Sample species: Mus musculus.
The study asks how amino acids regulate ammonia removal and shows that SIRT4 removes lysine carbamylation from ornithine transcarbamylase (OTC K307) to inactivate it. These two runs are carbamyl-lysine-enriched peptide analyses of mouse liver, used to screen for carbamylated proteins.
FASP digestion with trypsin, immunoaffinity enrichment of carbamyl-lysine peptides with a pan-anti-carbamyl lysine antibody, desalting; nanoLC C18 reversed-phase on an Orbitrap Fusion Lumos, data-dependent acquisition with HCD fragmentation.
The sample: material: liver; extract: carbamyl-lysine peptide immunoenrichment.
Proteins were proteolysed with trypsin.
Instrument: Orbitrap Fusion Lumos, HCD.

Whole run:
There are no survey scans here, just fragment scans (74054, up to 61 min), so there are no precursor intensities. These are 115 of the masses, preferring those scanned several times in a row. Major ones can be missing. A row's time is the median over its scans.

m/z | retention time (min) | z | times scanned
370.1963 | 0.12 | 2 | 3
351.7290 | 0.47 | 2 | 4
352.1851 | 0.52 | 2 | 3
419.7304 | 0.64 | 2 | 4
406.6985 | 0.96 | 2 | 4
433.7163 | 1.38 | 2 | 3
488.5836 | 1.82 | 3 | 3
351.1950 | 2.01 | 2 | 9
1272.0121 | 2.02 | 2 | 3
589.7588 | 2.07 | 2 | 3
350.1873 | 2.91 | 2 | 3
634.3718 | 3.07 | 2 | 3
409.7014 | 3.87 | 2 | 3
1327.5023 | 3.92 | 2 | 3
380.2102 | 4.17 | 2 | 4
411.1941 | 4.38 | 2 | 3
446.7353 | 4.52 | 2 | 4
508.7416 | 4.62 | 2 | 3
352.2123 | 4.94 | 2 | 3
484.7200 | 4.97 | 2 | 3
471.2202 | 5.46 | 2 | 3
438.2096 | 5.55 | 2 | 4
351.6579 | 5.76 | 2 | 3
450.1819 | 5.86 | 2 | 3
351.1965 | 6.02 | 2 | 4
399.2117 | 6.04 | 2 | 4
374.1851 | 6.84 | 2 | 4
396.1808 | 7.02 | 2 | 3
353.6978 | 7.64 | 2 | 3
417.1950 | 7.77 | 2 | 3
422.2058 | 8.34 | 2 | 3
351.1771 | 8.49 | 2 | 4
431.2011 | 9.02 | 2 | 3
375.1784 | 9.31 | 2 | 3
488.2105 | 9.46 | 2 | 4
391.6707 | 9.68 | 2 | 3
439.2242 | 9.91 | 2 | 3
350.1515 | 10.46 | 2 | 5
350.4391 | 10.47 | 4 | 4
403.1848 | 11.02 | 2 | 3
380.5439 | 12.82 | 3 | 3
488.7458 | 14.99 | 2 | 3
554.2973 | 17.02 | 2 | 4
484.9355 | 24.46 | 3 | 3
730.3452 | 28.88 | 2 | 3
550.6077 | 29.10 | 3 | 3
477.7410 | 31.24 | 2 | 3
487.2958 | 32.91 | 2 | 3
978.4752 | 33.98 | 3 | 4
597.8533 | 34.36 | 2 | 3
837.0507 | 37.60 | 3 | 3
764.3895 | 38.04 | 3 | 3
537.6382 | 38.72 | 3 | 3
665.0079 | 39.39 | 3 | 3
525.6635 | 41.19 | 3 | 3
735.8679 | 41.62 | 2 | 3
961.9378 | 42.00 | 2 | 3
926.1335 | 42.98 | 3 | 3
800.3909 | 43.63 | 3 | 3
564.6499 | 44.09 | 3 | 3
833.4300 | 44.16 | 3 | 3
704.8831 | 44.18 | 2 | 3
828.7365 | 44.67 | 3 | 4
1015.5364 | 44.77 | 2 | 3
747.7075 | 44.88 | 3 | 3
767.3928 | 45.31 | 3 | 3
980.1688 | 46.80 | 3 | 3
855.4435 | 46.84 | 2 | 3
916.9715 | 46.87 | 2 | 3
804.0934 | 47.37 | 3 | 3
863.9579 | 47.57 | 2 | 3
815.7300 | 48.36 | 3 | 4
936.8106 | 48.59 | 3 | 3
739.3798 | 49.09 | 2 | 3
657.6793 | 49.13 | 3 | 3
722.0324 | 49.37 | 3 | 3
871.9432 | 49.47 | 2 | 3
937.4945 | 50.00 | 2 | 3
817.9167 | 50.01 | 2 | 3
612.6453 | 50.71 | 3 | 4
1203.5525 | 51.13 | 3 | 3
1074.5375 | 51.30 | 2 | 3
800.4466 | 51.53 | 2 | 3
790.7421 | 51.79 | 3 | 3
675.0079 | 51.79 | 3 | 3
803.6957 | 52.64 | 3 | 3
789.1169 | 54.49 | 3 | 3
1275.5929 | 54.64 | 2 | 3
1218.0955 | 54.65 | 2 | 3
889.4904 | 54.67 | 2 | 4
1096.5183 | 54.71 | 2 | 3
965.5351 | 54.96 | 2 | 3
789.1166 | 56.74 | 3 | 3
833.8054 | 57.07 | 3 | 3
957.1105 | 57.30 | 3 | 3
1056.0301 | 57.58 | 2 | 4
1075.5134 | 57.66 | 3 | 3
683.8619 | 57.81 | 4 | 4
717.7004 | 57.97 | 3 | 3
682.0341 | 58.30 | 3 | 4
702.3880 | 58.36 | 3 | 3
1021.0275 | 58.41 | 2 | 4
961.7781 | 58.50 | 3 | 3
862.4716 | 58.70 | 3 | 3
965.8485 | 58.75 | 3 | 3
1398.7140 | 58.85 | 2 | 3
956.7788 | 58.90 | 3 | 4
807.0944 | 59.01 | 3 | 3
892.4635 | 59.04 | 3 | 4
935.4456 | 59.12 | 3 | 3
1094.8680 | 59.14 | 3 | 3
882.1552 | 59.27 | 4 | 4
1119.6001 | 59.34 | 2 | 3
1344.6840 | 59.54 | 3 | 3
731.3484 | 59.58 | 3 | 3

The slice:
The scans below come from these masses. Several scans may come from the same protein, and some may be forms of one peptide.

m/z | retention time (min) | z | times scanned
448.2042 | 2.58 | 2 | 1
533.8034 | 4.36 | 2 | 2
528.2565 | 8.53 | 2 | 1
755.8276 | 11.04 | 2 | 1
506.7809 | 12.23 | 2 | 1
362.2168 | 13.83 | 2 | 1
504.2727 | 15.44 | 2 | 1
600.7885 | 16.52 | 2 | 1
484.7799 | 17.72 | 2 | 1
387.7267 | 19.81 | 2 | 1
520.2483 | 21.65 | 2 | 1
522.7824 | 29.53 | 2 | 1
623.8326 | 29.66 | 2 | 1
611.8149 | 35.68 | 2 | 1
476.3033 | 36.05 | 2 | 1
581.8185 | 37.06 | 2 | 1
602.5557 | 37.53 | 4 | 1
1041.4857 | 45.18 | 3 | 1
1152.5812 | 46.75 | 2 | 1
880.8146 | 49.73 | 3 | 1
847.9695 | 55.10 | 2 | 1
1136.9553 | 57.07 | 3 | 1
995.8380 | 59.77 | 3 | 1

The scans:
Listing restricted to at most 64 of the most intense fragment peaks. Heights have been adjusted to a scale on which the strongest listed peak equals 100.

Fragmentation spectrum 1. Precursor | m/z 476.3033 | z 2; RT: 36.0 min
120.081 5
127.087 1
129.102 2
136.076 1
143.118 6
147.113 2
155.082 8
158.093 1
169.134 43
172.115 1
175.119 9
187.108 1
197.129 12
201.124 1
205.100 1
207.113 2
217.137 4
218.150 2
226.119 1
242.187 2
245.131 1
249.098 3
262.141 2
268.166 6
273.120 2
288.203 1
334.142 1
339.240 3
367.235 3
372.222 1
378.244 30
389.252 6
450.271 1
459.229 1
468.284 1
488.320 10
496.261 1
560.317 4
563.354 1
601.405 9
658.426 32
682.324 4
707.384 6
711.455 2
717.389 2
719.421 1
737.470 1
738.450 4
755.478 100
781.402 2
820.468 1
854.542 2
Match: PVPGLVTLR
Certainty: confident
Alternative assignments: none close
Annotation: 755.478 y7; 169.134 a2; 658.426 y6; 378.244 y7^2+; 197.129 b2; 488.320 y4; 601.405 y5; 175.119 y1; 155.082 internal PG; 268.166 internal PGL; 389.252 y3; 738.450 y7-17; 367.235 internal VPGL; 854.542 y8; 127.087 internal PG-28; 737.470 y7-18; 201.124 internal VT; 563.354 b6; 158.093 y1-17; 468.284 internal PGLVT; 372.222 y3-17; 288.203 y2

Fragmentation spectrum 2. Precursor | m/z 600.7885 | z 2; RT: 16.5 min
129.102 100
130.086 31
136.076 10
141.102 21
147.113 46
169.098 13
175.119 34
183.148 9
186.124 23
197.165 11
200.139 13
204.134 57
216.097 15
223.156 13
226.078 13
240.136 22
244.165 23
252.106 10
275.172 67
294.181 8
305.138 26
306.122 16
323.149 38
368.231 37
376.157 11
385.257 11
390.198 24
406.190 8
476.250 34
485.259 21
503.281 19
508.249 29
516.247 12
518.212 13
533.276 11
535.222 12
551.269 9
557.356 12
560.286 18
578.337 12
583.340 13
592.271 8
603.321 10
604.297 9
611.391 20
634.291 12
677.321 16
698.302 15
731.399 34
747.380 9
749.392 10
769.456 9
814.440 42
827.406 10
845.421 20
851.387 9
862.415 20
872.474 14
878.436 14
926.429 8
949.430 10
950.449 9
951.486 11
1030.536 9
Match: ANHM[+15.9949]EVLDAGK
Certainty: confident
Alternative assignments: none close
Annotation: 129.102 y1-18; 275.172 y3; 204.134 y2; 147.113 y1; 323.149 b3; 476.250 y9-64^2+; 731.399 y7; 130.086 y1-17; 508.249 y9^2+; 305.138 b3-18; 390.198 y4; 186.124 y2-18; 503.281 y5; 306.122 b3-17; 698.302 b6; 878.436 y8; 634.291 b6-64; 535.222 b5-64; 951.486 y9-64; 376.157 internal M[+15.9949]EV; 747.380 b7-64; 592.271 p-17^2+; 406.190 b7^2+

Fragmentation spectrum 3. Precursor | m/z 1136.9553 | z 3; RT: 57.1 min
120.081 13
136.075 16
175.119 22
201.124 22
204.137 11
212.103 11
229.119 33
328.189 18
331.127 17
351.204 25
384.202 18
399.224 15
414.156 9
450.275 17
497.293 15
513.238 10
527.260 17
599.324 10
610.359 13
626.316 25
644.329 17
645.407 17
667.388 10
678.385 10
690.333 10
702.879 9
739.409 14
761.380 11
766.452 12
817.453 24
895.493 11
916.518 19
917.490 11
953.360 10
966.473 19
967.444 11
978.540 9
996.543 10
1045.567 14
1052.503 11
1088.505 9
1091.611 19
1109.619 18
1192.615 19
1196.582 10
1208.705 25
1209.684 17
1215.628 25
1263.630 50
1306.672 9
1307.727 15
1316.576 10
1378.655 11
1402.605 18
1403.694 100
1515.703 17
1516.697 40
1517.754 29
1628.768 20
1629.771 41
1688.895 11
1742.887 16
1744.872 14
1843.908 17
Match: VFHLLGVETLVVTNAAGGLNPNFEVGDIMLIR
Certainty: confident
Alternative assignments: none close
Annotation: 1517.754 y13; 1208.705 b11; 817.453 y7; 175.119 y1; 916.518 y8; 1192.615 y10; 1091.611 b10-18; 384.202 b3; 1109.619 b10; 645.407 y5; 497.293 b4; 1045.567 y9; 1744.872 y16; 610.359 b5; 120.081 F immonium; 766.452 b7; 895.493 b8; 667.388 b6; 996.543 b9; 1306.672 y11; 978.540 b9-18

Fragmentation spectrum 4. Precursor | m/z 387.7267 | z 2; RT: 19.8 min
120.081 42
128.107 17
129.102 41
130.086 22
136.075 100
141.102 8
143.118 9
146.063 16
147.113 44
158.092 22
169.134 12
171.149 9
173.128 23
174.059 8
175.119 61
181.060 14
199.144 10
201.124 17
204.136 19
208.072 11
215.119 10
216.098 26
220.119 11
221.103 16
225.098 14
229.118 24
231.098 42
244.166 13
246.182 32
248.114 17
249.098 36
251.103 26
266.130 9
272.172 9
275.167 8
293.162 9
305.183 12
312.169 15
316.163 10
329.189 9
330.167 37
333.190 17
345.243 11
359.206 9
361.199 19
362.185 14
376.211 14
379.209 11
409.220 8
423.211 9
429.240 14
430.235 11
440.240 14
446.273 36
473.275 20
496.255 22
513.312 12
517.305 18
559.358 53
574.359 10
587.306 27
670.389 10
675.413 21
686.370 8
Match: none found

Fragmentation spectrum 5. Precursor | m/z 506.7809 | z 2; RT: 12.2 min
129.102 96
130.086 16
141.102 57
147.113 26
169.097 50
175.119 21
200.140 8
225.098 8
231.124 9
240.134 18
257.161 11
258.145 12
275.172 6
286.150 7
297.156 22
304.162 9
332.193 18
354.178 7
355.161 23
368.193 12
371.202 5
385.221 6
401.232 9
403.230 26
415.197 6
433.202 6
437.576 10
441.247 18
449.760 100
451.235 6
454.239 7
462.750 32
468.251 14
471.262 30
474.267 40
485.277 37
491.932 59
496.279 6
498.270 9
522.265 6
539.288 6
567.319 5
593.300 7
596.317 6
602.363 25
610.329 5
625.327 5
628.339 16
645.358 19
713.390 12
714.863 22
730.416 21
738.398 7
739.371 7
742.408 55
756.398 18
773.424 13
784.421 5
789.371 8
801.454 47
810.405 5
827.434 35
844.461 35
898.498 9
Match: APAQK[+43.0058]AAGQK
Certainty: fairly confident
Alternative assignments: none close
Annotation: 129.102 y1-18; 141.102 a2; 169.097 b2; 474.267 y5; 844.461 y8; 827.434 y8-17; 462.750 y9-17^2+; 471.262 y9^2+; 403.230 y4; 147.113 y1; 297.156 b6-17^2+; 756.398 y7-17; 240.134 b3; 332.193 y3; 628.339 y6-17; 130.086 y1-17; 773.424 y7; 368.193 b4; 258.145 y2-17; 257.161 y2-18; 498.270 p-17^2+; 593.300 b6-17; 522.265 b5-17; 275.172 y2; 539.288 b5; 385.221 y4-18; 371.202 internal AQK[+43.0058]; 610.329 b6

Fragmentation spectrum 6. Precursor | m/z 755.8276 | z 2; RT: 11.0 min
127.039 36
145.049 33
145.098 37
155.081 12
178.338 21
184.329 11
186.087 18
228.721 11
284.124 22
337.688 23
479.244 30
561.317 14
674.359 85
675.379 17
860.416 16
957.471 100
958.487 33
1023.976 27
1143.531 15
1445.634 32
Match: GSADGC[+57.0215]TDWSVDIK
Certainty: tentative
Alternative assignments: none close
Annotation: 561.317 y5

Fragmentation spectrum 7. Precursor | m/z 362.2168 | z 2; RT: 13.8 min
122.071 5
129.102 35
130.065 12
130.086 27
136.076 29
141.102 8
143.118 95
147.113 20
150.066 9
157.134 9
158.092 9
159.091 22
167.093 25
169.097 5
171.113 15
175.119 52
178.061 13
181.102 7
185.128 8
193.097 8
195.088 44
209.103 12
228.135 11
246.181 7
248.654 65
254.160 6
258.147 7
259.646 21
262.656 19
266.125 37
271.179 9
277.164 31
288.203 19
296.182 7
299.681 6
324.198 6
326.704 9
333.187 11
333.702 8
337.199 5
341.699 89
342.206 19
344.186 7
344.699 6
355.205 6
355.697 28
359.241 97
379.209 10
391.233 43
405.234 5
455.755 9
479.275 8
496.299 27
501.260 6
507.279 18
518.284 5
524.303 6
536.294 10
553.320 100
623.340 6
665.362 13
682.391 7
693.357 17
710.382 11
Match: GLGHAIR
Certainty: confident
Alternative assignments: none close
Annotation: 553.320 y5; 359.241 y3; 143.118 a2; 248.654 y4^2+; 175.119 y1; 195.088 internal GH; 266.125 internal GHA; 277.164 y5^2+; 496.299 y4; 167.093 internal GH-28; 288.203 y2; 171.113 b2; 209.103 internal HA; 228.135 b3; 379.209 internal LGHA; 536.294 y5-17; 271.179 y2-17; 158.092 y1-17; 157.134 internal AI-28; 333.702 y6^2+; 479.275 y4-17; 185.128 internal AI

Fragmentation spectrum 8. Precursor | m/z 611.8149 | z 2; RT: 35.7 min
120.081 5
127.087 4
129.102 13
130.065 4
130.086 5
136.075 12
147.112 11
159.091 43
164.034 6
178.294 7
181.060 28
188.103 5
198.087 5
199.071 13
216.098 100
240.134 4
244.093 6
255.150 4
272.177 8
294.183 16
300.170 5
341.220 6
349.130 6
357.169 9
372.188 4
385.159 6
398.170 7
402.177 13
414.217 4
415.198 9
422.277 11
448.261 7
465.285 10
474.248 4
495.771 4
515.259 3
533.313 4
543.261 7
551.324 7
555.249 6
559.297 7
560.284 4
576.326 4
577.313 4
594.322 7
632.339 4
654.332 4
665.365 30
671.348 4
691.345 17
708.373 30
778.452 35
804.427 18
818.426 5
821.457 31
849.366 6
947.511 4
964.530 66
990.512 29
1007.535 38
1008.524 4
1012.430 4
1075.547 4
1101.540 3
Match: SQWLNDK[+57.0215]FK
Certainty: tentative
Alternative assignments: SQWLND[+57.0215]KFK, doubtful
Annotation, assuming the first: 216.098 b2; 159.091 W immonium; 1007.535 y7; 821.457 y6; 708.373 y5; 990.512 y7-17; 804.427 y6-17; 691.345 y5-17; 294.183 y2; 402.177 b3; 129.102 y1-18; 199.071 b2-17; 147.112 y1; 272.177 internal WL-28; 594.322 y4; 559.297 y8-18^2+; 130.086 y1-17; 300.170 internal WL; 188.103 a2; 120.081 F immonium; 198.087 b2-18; 414.217 internal WLN; 515.259 b4

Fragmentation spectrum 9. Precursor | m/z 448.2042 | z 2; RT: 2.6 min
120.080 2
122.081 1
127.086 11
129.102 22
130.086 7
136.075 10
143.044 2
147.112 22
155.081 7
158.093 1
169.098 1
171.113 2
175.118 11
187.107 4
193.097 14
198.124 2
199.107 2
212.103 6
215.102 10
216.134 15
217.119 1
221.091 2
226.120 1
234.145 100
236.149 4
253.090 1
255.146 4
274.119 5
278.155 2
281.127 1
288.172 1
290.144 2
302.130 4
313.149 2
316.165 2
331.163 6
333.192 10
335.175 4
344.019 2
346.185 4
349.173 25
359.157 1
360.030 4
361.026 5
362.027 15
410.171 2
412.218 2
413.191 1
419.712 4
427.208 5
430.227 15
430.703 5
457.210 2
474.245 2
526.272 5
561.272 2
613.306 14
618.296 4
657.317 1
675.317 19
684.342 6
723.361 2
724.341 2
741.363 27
Match: GYGGSQGGGR
Certainty: fairly confident
Alternative assignments: none close
Annotation: 675.317 y8; 193.097 a2; 175.118 y1; 136.075 Y immonium; 346.185 y4; 618.296 y7; 221.091 b2; 474.245 y5; 457.210 y5-17; 561.272 y6; 657.317 y8-18; 158.093 y1-17

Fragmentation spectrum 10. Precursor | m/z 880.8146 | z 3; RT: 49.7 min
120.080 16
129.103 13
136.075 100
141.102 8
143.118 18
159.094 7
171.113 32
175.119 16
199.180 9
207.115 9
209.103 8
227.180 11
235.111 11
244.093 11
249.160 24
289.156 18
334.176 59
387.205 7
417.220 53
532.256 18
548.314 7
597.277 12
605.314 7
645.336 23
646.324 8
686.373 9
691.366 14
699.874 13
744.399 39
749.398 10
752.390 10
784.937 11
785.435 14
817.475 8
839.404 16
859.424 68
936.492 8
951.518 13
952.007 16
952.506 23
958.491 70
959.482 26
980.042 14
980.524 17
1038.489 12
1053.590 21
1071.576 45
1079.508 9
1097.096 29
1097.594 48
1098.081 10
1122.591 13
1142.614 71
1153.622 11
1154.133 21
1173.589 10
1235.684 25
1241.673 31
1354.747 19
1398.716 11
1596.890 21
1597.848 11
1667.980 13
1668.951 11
Match: VAYISFGPHAGK[+58.0055]LVAIVDVIDQNR
Certainty: doubtful
Alternative assignments: none close
Annotation: 136.075 Y immonium; 1142.614 y10; 958.491 y8; 859.424 y7; 334.176 b3; 417.220 y3; 1097.594 y20^2+; 1071.576 y9; 744.399 y6; 171.113 b2; 1241.673 y11; 952.506 y17^2+ isotope; 645.336 y5; 1154.133 y21^2+; 1354.747 y12; 532.256 y4; 143.118 a2; 980.524 y18^2+; 175.119 y1; 120.080 F immonium; 952.007 y17^2+; 785.435 b15^2+; 691.366 b13-18^2+; 1668.951 y15; 244.093 internal DQ; 209.103 internal HA

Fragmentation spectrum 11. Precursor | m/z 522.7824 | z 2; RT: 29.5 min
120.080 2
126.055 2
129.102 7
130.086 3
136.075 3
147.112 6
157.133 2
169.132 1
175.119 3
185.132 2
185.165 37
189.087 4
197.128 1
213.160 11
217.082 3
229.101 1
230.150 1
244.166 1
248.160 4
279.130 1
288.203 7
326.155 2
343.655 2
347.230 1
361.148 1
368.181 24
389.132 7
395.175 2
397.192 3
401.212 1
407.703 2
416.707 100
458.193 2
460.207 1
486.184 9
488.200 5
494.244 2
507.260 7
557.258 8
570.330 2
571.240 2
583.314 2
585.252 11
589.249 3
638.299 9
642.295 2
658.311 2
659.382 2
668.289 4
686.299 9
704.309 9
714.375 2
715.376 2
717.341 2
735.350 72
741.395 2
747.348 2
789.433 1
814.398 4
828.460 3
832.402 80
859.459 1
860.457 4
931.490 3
Match: IVPPMC[+57.0215]VTK
Certainty: confident
Alternative assignments: none close
Annotation: 416.707 y7^2+; 832.402 y7; 735.350 y6; 185.165 a2; 368.181 y6^2+; 213.160 b2; 585.252 internal PPMC[+57.0215]V; 638.299 y5; 686.299 internal PPMC[+57.0215]VT; 486.184 internal PPMC[+57.0215]; 507.260 y4; 389.132 internal PMC[+57.0215]; 129.102 y1-18; 147.112 y1; 488.200 internal PMC[+57.0215]V; 248.160 y2; 814.398 y7-18; 589.249 internal PMC[+57.0215]VT; 130.086 y1-17; 717.341 y6-18; 407.703 y7-18^2+; 326.155 internal PPM; 347.230 y3; 169.132 internal VP-28; 230.150 y2-18; 229.101 internal PM; 197.128 internal VP

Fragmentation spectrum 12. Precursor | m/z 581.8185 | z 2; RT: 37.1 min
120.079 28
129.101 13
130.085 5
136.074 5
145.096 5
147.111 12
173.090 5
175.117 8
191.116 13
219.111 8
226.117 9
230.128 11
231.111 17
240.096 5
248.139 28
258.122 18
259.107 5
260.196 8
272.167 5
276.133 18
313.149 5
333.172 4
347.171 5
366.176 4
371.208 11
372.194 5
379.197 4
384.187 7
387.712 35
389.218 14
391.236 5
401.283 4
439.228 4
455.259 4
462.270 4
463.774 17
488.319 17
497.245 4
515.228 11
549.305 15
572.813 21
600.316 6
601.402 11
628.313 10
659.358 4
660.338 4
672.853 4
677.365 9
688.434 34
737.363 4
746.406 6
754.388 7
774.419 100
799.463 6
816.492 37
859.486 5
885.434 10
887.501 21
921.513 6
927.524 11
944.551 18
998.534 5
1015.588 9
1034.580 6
Match: QFLPQSAMLK
Certainty: confident
Alternative assignments: none close
Annotation: 774.419 y7; 387.712 y7^2+; 120.079 F immonium; 248.139 a2; 887.501 y8; 572.813 p-18^2+; 258.122 b2-18; 276.133 b2; 549.305 y5; 389.218 b3; 129.101 y1-18; 147.111 y1; 515.228 internal PQSAM; 371.208 b3-18; 628.313 internal PQSAML; 885.434 b8-18; 677.365 y6; 226.117 internal PQ; 260.196 y2; 754.388 b7-18; 384.187 internal PQSA; 1034.580 y9; 372.194 b3-17; 391.236 y3; 130.085 y1-17; 313.149 internal PQS; 259.107 b2-17; 660.338 y6-17; 379.197 y7-17^2+; 659.358 y6-18; 462.270 y4

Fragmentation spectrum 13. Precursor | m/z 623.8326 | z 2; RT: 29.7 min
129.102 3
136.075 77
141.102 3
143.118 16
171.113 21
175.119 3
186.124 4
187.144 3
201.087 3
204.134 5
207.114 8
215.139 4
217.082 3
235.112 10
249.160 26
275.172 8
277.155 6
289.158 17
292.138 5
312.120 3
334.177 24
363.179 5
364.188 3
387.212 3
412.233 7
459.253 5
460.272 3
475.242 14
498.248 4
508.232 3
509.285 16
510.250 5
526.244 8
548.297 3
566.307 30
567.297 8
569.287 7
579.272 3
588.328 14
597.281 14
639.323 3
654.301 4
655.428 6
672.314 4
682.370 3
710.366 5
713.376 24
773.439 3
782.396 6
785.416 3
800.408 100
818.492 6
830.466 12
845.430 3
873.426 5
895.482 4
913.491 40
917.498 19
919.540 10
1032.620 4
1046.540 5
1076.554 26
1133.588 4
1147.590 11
Match: VAYISFGPHAGK
Certainty: confident
Alternative assignments: none close
Annotation: 800.408 y8; 136.075 Y immonium; 913.491 y9; 566.307 y6; 1076.554 y10; 249.160 internal YI-28; 713.376 y7; 334.177 b3; 171.113 b2; 509.285 y5; 143.118 a2; 1147.590 y11; 275.172 y3; 412.233 y4; 782.396 y8-18; 277.155 internal YI; 363.179 internal GPHA; 204.134 y2; 895.482 y9-18; 186.124 y2-18; 129.102 y1-18; 364.188 internal YIS

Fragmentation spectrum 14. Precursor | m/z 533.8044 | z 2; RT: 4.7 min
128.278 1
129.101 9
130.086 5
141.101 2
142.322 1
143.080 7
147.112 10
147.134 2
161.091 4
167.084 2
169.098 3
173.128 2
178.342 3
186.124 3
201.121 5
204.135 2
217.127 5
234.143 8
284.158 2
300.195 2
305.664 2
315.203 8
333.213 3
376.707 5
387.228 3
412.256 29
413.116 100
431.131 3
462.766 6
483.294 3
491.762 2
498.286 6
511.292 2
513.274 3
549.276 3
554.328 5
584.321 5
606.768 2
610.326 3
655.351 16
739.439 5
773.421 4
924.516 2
Match: AAGQK[+57.0215]AAPPAK
Certainty: fairly confident
Alternative assignments: none close
Annotation: 412.256 y4; 655.351 b7; 147.112 y1; 129.101 y1-18; 315.203 y3; 143.080 b2; 462.766 y9^2+; 498.286 y10^2+; 554.328 y6; 584.321 b6; 130.086 y1-17; 739.439 y7; 201.121 y2-17; 376.707 b8^2+; 513.274 b5; 169.098 internal AP; 483.294 y5; 924.516 y9; 141.101 internal AP-28

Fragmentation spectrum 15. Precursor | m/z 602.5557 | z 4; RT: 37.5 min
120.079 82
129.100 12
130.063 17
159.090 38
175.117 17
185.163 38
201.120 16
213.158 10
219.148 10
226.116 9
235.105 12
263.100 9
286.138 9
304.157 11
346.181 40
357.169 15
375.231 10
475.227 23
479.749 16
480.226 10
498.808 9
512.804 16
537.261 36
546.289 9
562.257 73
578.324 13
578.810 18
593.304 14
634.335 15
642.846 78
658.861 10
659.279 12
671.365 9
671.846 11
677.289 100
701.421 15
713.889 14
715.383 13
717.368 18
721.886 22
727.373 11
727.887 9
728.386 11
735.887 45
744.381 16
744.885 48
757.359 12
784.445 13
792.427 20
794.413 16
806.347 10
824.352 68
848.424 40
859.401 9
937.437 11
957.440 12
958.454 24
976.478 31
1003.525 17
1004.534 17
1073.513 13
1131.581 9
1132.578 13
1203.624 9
Match: KPLLLHQGHMEWLFDSEGNR
Certainty: confident
Alternative assignments: none close
Annotation: 677.289 y6; 120.079 F immonium; 642.846 b11^2+; 562.257 y5; 824.352 y7; 735.887 b12^2+; 346.181 y3; 159.090 W immonium; 475.227 y4; 792.427 b13^2+; 175.117 y1; 512.804 b9^2+; 634.335 b11-17^2+; 578.324 b10^2+; 235.105 internal FD-28; 659.279 y6-18; 727.373 b12-17^2+; 937.437 y8; 806.347 y7-18; 263.100 internal FD

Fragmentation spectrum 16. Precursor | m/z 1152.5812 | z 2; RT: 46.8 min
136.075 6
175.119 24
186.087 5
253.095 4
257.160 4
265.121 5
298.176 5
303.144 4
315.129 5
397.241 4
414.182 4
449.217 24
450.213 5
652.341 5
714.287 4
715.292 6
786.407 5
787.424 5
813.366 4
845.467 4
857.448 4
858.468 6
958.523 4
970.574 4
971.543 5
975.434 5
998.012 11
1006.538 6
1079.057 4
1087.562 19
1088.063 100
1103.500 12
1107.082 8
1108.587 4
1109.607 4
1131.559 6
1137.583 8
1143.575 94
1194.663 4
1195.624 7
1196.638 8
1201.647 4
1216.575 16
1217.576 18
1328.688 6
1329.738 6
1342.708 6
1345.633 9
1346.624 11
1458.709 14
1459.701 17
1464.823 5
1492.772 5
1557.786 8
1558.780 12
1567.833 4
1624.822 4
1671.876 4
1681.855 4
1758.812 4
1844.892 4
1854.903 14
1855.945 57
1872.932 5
Match: unknown

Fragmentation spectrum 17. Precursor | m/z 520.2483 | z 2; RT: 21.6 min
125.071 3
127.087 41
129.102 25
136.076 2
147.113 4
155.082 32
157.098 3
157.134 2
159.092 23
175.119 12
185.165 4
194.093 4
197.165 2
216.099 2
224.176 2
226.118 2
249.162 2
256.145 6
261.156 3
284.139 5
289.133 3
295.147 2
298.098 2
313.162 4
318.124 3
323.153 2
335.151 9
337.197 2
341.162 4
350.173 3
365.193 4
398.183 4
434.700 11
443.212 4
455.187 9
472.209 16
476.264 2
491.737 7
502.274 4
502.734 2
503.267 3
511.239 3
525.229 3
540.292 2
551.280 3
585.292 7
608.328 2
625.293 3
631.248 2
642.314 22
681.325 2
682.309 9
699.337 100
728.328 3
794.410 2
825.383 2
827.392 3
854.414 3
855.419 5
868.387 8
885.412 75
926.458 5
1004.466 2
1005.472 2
Match: GPWGGIHC[+57.0215]R
Certainty: confident
Alternative assignments: none close
Annotation: 699.337 y6; 885.412 y7; 127.087 a2; 155.082 b2; 159.092 W immonium; 642.314 y5; 472.209 y3; 175.119 y1; 434.700 y7-17^2+; 335.151 y2; 682.309 y6-17; 455.187 y3-17; 868.387 y7-17; 491.737 y8^2+; 585.292 y4; 256.145 internal PW-28; 284.139 internal PW; 341.162 b3; 365.193 internal GGIH; 398.183 b4; 313.162 a3; 443.212 y7^2+; 350.173 y6^2+; 318.124 y2-17; 511.239 p-18^2+; 625.293 y5-17; 298.098 internal HC[+57.0215]; 323.153 b3-18

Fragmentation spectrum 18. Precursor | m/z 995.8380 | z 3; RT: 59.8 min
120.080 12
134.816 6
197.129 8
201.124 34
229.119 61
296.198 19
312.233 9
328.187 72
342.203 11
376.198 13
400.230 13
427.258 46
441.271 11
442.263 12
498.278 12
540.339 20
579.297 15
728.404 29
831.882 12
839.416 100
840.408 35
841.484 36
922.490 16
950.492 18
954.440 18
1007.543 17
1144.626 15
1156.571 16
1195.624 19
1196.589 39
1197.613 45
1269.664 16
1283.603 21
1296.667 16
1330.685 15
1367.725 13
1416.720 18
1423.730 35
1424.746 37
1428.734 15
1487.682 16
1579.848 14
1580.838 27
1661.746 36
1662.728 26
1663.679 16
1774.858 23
Match: none found

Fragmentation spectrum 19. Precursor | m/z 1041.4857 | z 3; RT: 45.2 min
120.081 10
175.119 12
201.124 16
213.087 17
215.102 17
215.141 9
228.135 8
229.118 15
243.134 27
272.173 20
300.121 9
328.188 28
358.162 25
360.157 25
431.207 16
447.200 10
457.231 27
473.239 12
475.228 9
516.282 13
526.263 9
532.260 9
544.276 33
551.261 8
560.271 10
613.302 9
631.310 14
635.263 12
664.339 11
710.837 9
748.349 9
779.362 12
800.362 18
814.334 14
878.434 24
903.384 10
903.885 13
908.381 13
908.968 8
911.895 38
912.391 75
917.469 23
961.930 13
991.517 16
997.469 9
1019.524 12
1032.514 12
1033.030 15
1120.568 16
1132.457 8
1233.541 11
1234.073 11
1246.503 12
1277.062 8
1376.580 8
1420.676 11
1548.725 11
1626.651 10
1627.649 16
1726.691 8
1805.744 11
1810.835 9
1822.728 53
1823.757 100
Match: VDLEISPDFLAVPVGGHEN[+0.9840]SHC[+57.0215]IC[+57.0215]GNER
Certainty: tentative
Alternative assignments: none close
Annotation: 1823.757 y16; 912.391 y16^2+; 544.276 internal PDFLA; 328.188 b3; 457.231 b4; 360.157 internal PDF; 358.162 internal DLE; 215.102 b2; 1627.649 y14; 814.334 y14^2+; 903.885 y16-17^2+; 961.930 y17^2+; 908.381 y7; 473.239 internal PDFL; 175.119 y1; 635.263 y5; 1233.541 y22^2+; 1805.744 y16-18; 120.081 F immonium; 903.384 y16-18^2+; 300.121 internal SPD; 475.228 y4; 748.349 y6; 1277.062 y23^2+; 1132.457 y9; 1726.691 y15

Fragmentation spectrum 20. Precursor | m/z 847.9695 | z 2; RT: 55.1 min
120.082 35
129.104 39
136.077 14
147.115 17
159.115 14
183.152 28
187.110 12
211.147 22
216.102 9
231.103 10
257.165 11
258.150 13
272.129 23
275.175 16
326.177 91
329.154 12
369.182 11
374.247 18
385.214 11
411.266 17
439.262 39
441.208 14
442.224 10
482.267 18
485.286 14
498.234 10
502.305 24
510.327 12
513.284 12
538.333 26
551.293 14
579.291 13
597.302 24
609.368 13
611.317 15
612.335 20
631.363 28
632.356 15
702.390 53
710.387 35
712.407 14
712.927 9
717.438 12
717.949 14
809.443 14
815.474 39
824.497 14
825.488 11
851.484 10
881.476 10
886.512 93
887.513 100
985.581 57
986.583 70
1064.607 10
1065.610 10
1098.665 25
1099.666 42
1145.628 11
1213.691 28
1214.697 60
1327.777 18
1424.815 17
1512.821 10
Match: VGDPLDLVALAEQVQK
Certainty: confident
Alternative assignments: none close
Annotation: 887.513 y8 isotope; 886.512 y8; 326.177 internal DPL; 986.583 y9 isotope; 985.581 y9; 702.390 y6; 439.262 internal PLDL; 129.104 a2; 815.474 y7; 710.387 b7; 1213.691 y11; 538.333 internal PLDLV; 1098.665 y10; 597.302 b6; 502.305 y4; 272.129 b3; 482.267 b5; 374.247 y3; 147.115 y1; 275.175 y2; 809.443 b8; 258.150 y2-17; 579.291 b6-18; 609.368 internal PLDLVA; 369.182 b4; 385.214 internal ALAE; 257.165 y2-18; 1065.610 b11 isotope; 1064.607 b11

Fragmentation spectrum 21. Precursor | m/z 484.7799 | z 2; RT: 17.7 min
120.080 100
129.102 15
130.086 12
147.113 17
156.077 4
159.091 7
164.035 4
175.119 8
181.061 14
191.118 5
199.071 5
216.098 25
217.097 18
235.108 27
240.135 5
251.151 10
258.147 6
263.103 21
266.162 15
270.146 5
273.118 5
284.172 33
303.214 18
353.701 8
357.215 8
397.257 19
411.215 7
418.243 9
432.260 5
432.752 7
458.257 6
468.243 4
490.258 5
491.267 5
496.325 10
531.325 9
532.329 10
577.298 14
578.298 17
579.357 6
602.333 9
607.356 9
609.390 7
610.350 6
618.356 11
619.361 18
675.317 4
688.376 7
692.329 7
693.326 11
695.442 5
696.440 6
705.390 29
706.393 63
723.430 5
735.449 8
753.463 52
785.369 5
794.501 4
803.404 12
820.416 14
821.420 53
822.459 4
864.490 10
Match: SQGSLVLHK
Certainty: confident
Alternative assignments: none close
Annotation: 753.463 y7; 284.172 y2; 216.098 b2; 397.257 y3; 147.113 y1; 266.162 y2-18; 129.102 y1-18; 130.086 y1-17; 496.325 y4; 864.490 y8-17; 735.449 y7-18; 357.215 internal GSLV; 432.752 y8-17^2+; 696.440 y6; 258.147 internal GSL; 199.071 b2-17; 432.260 y8-18^2+; 273.118 b3; 240.135 internal GSL-18
Likely also present: FDSSLDRK, charge 2, m/z 484.25; its peaks: 263.103 b2; 303.214 y2; 418.243 y3; 531.325 y4; 618.356 y5; 705.390 y6; 820.416 y7

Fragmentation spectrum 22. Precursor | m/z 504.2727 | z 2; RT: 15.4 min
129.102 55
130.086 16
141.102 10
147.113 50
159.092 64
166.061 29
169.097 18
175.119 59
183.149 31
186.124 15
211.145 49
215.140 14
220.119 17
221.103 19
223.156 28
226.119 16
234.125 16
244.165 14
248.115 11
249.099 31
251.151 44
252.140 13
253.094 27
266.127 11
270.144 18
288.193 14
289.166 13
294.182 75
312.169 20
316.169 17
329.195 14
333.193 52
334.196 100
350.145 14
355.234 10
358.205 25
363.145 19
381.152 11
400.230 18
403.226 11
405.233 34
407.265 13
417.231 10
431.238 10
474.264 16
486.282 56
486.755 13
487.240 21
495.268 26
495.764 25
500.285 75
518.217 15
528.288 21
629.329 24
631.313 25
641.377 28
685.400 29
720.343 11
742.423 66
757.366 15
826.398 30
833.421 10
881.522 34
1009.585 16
Match: QHTLQAPGR
Certainty: confident
Alternative assignments: none close
Annotation: 742.423 y7; 175.119 y1; 249.099 b2-17; 641.377 y6; 495.268 p-18^2+; 495.764 p-17^2+; 528.288 y5; 312.169 y3-17; 400.230 y4; 226.119 internal APG; 350.145 b3-17; 329.195 y3; 248.115 b2-18; 266.127 b2; 431.238 y8-18^2+; 833.421 b8

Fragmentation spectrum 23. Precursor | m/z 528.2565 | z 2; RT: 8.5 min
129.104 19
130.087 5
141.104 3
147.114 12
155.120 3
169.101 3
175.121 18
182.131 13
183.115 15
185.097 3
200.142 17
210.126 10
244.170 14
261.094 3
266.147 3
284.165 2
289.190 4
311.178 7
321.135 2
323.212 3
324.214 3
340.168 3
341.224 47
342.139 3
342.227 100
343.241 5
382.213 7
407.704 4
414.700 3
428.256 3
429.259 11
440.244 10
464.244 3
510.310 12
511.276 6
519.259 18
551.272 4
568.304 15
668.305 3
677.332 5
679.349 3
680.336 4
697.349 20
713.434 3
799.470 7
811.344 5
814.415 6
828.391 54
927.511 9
Match: QVMEQQHR
Certainty: confident
Alternative assignments: none close
Annotation: 828.391 y6; 697.349 y5; 519.259 p-18^2+; 175.121 y1; 200.142 a2; 568.304 y4; 440.244 y3; 210.126 b2-18; 551.272 y4-17; 414.700 y6^2+

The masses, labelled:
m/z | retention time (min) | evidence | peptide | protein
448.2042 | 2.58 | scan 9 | GYGGSQGGGR | Taf15
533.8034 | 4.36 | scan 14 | AAGQK[+57.0215]AAPPAK | Rpl14
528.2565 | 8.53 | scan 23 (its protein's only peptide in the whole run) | QVMEQQHR | Evl (rests on one peptide)
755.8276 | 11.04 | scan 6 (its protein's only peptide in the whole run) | GSADGC[+57.0215]TDWSVDIK (uncertain) | Il1rapl1, if the peptide is right (rests on one peptide)
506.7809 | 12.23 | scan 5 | APAQK[+43.0058]AAGQK | Rpl14
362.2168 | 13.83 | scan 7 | GLGHAIR | Gstm6
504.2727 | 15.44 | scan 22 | QHTLQAPGR | Hspa14
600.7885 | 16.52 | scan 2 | ANHM[+15.9949]EVLDAGK | Pnp
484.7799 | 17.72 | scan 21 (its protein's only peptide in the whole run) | SQGSLVLHK | Ralb (rests on one peptide)
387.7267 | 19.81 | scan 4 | unknown | -
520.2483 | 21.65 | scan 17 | GPWGGIHC[+57.0215]R | Agxt2
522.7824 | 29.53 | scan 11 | IVPPMC[+57.0215]VTK | Agxt2
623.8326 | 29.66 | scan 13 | VAYISFGPHAGK | Rpl14
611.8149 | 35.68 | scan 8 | SQWLNDK[+57.0215]FK (only a guess) | Gstm6, if the peptide is right
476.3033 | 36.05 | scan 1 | PVPGLVTLR | Pzp
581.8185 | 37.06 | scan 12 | QFLPQSAMLK | Lipa
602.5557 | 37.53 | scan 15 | KPLLLHQGHMEWLFDSEGNR | Agxt2
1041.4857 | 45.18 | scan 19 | VDLEISPDFLAVPVGGHEN[+0.9840]SHC[+57.0215]IC[+57.0215]GNER (only a guess) | Pzp, if the peptide is right
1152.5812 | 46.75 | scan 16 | unknown | -
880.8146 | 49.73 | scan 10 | VAYISFGPHAGK[+58.0055]LVAIVDVIDQNR (only a guess) | Rpl14, if the peptide is right
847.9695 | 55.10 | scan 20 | VGDPLDLVALAEQVQK | Uncharacterized protein C1orf50 homolog (Q5EBG8)
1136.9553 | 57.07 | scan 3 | VFHLLGVETLVVTNAAGGLNPNFEVGDIMLIR | Pnp
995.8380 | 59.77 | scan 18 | unknown | -

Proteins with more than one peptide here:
- Scans 2 and 3: 2 peptides of Purine nucleoside phosphorylase (Pnp, P23492). These scans cover residues 102-133 and 255-265 of its 289 residues.
- Scans 5, 13 and 14: 3 peptides of Large ribosomal subunit protein eL14 (Rpl14, Q9CR57). These scans cover residues 12-23 and 180-195 of its 217 residues. Scan 10 may belong here too.
- Scans 11, 15 and 17: 3 peptides of Alanine--glyoxylate aminotransferase 2, mitochondrial (Agxt2, Q3UEG6). These scans cover residues 83-102, 233-241 and 482-490 of its 513 residues.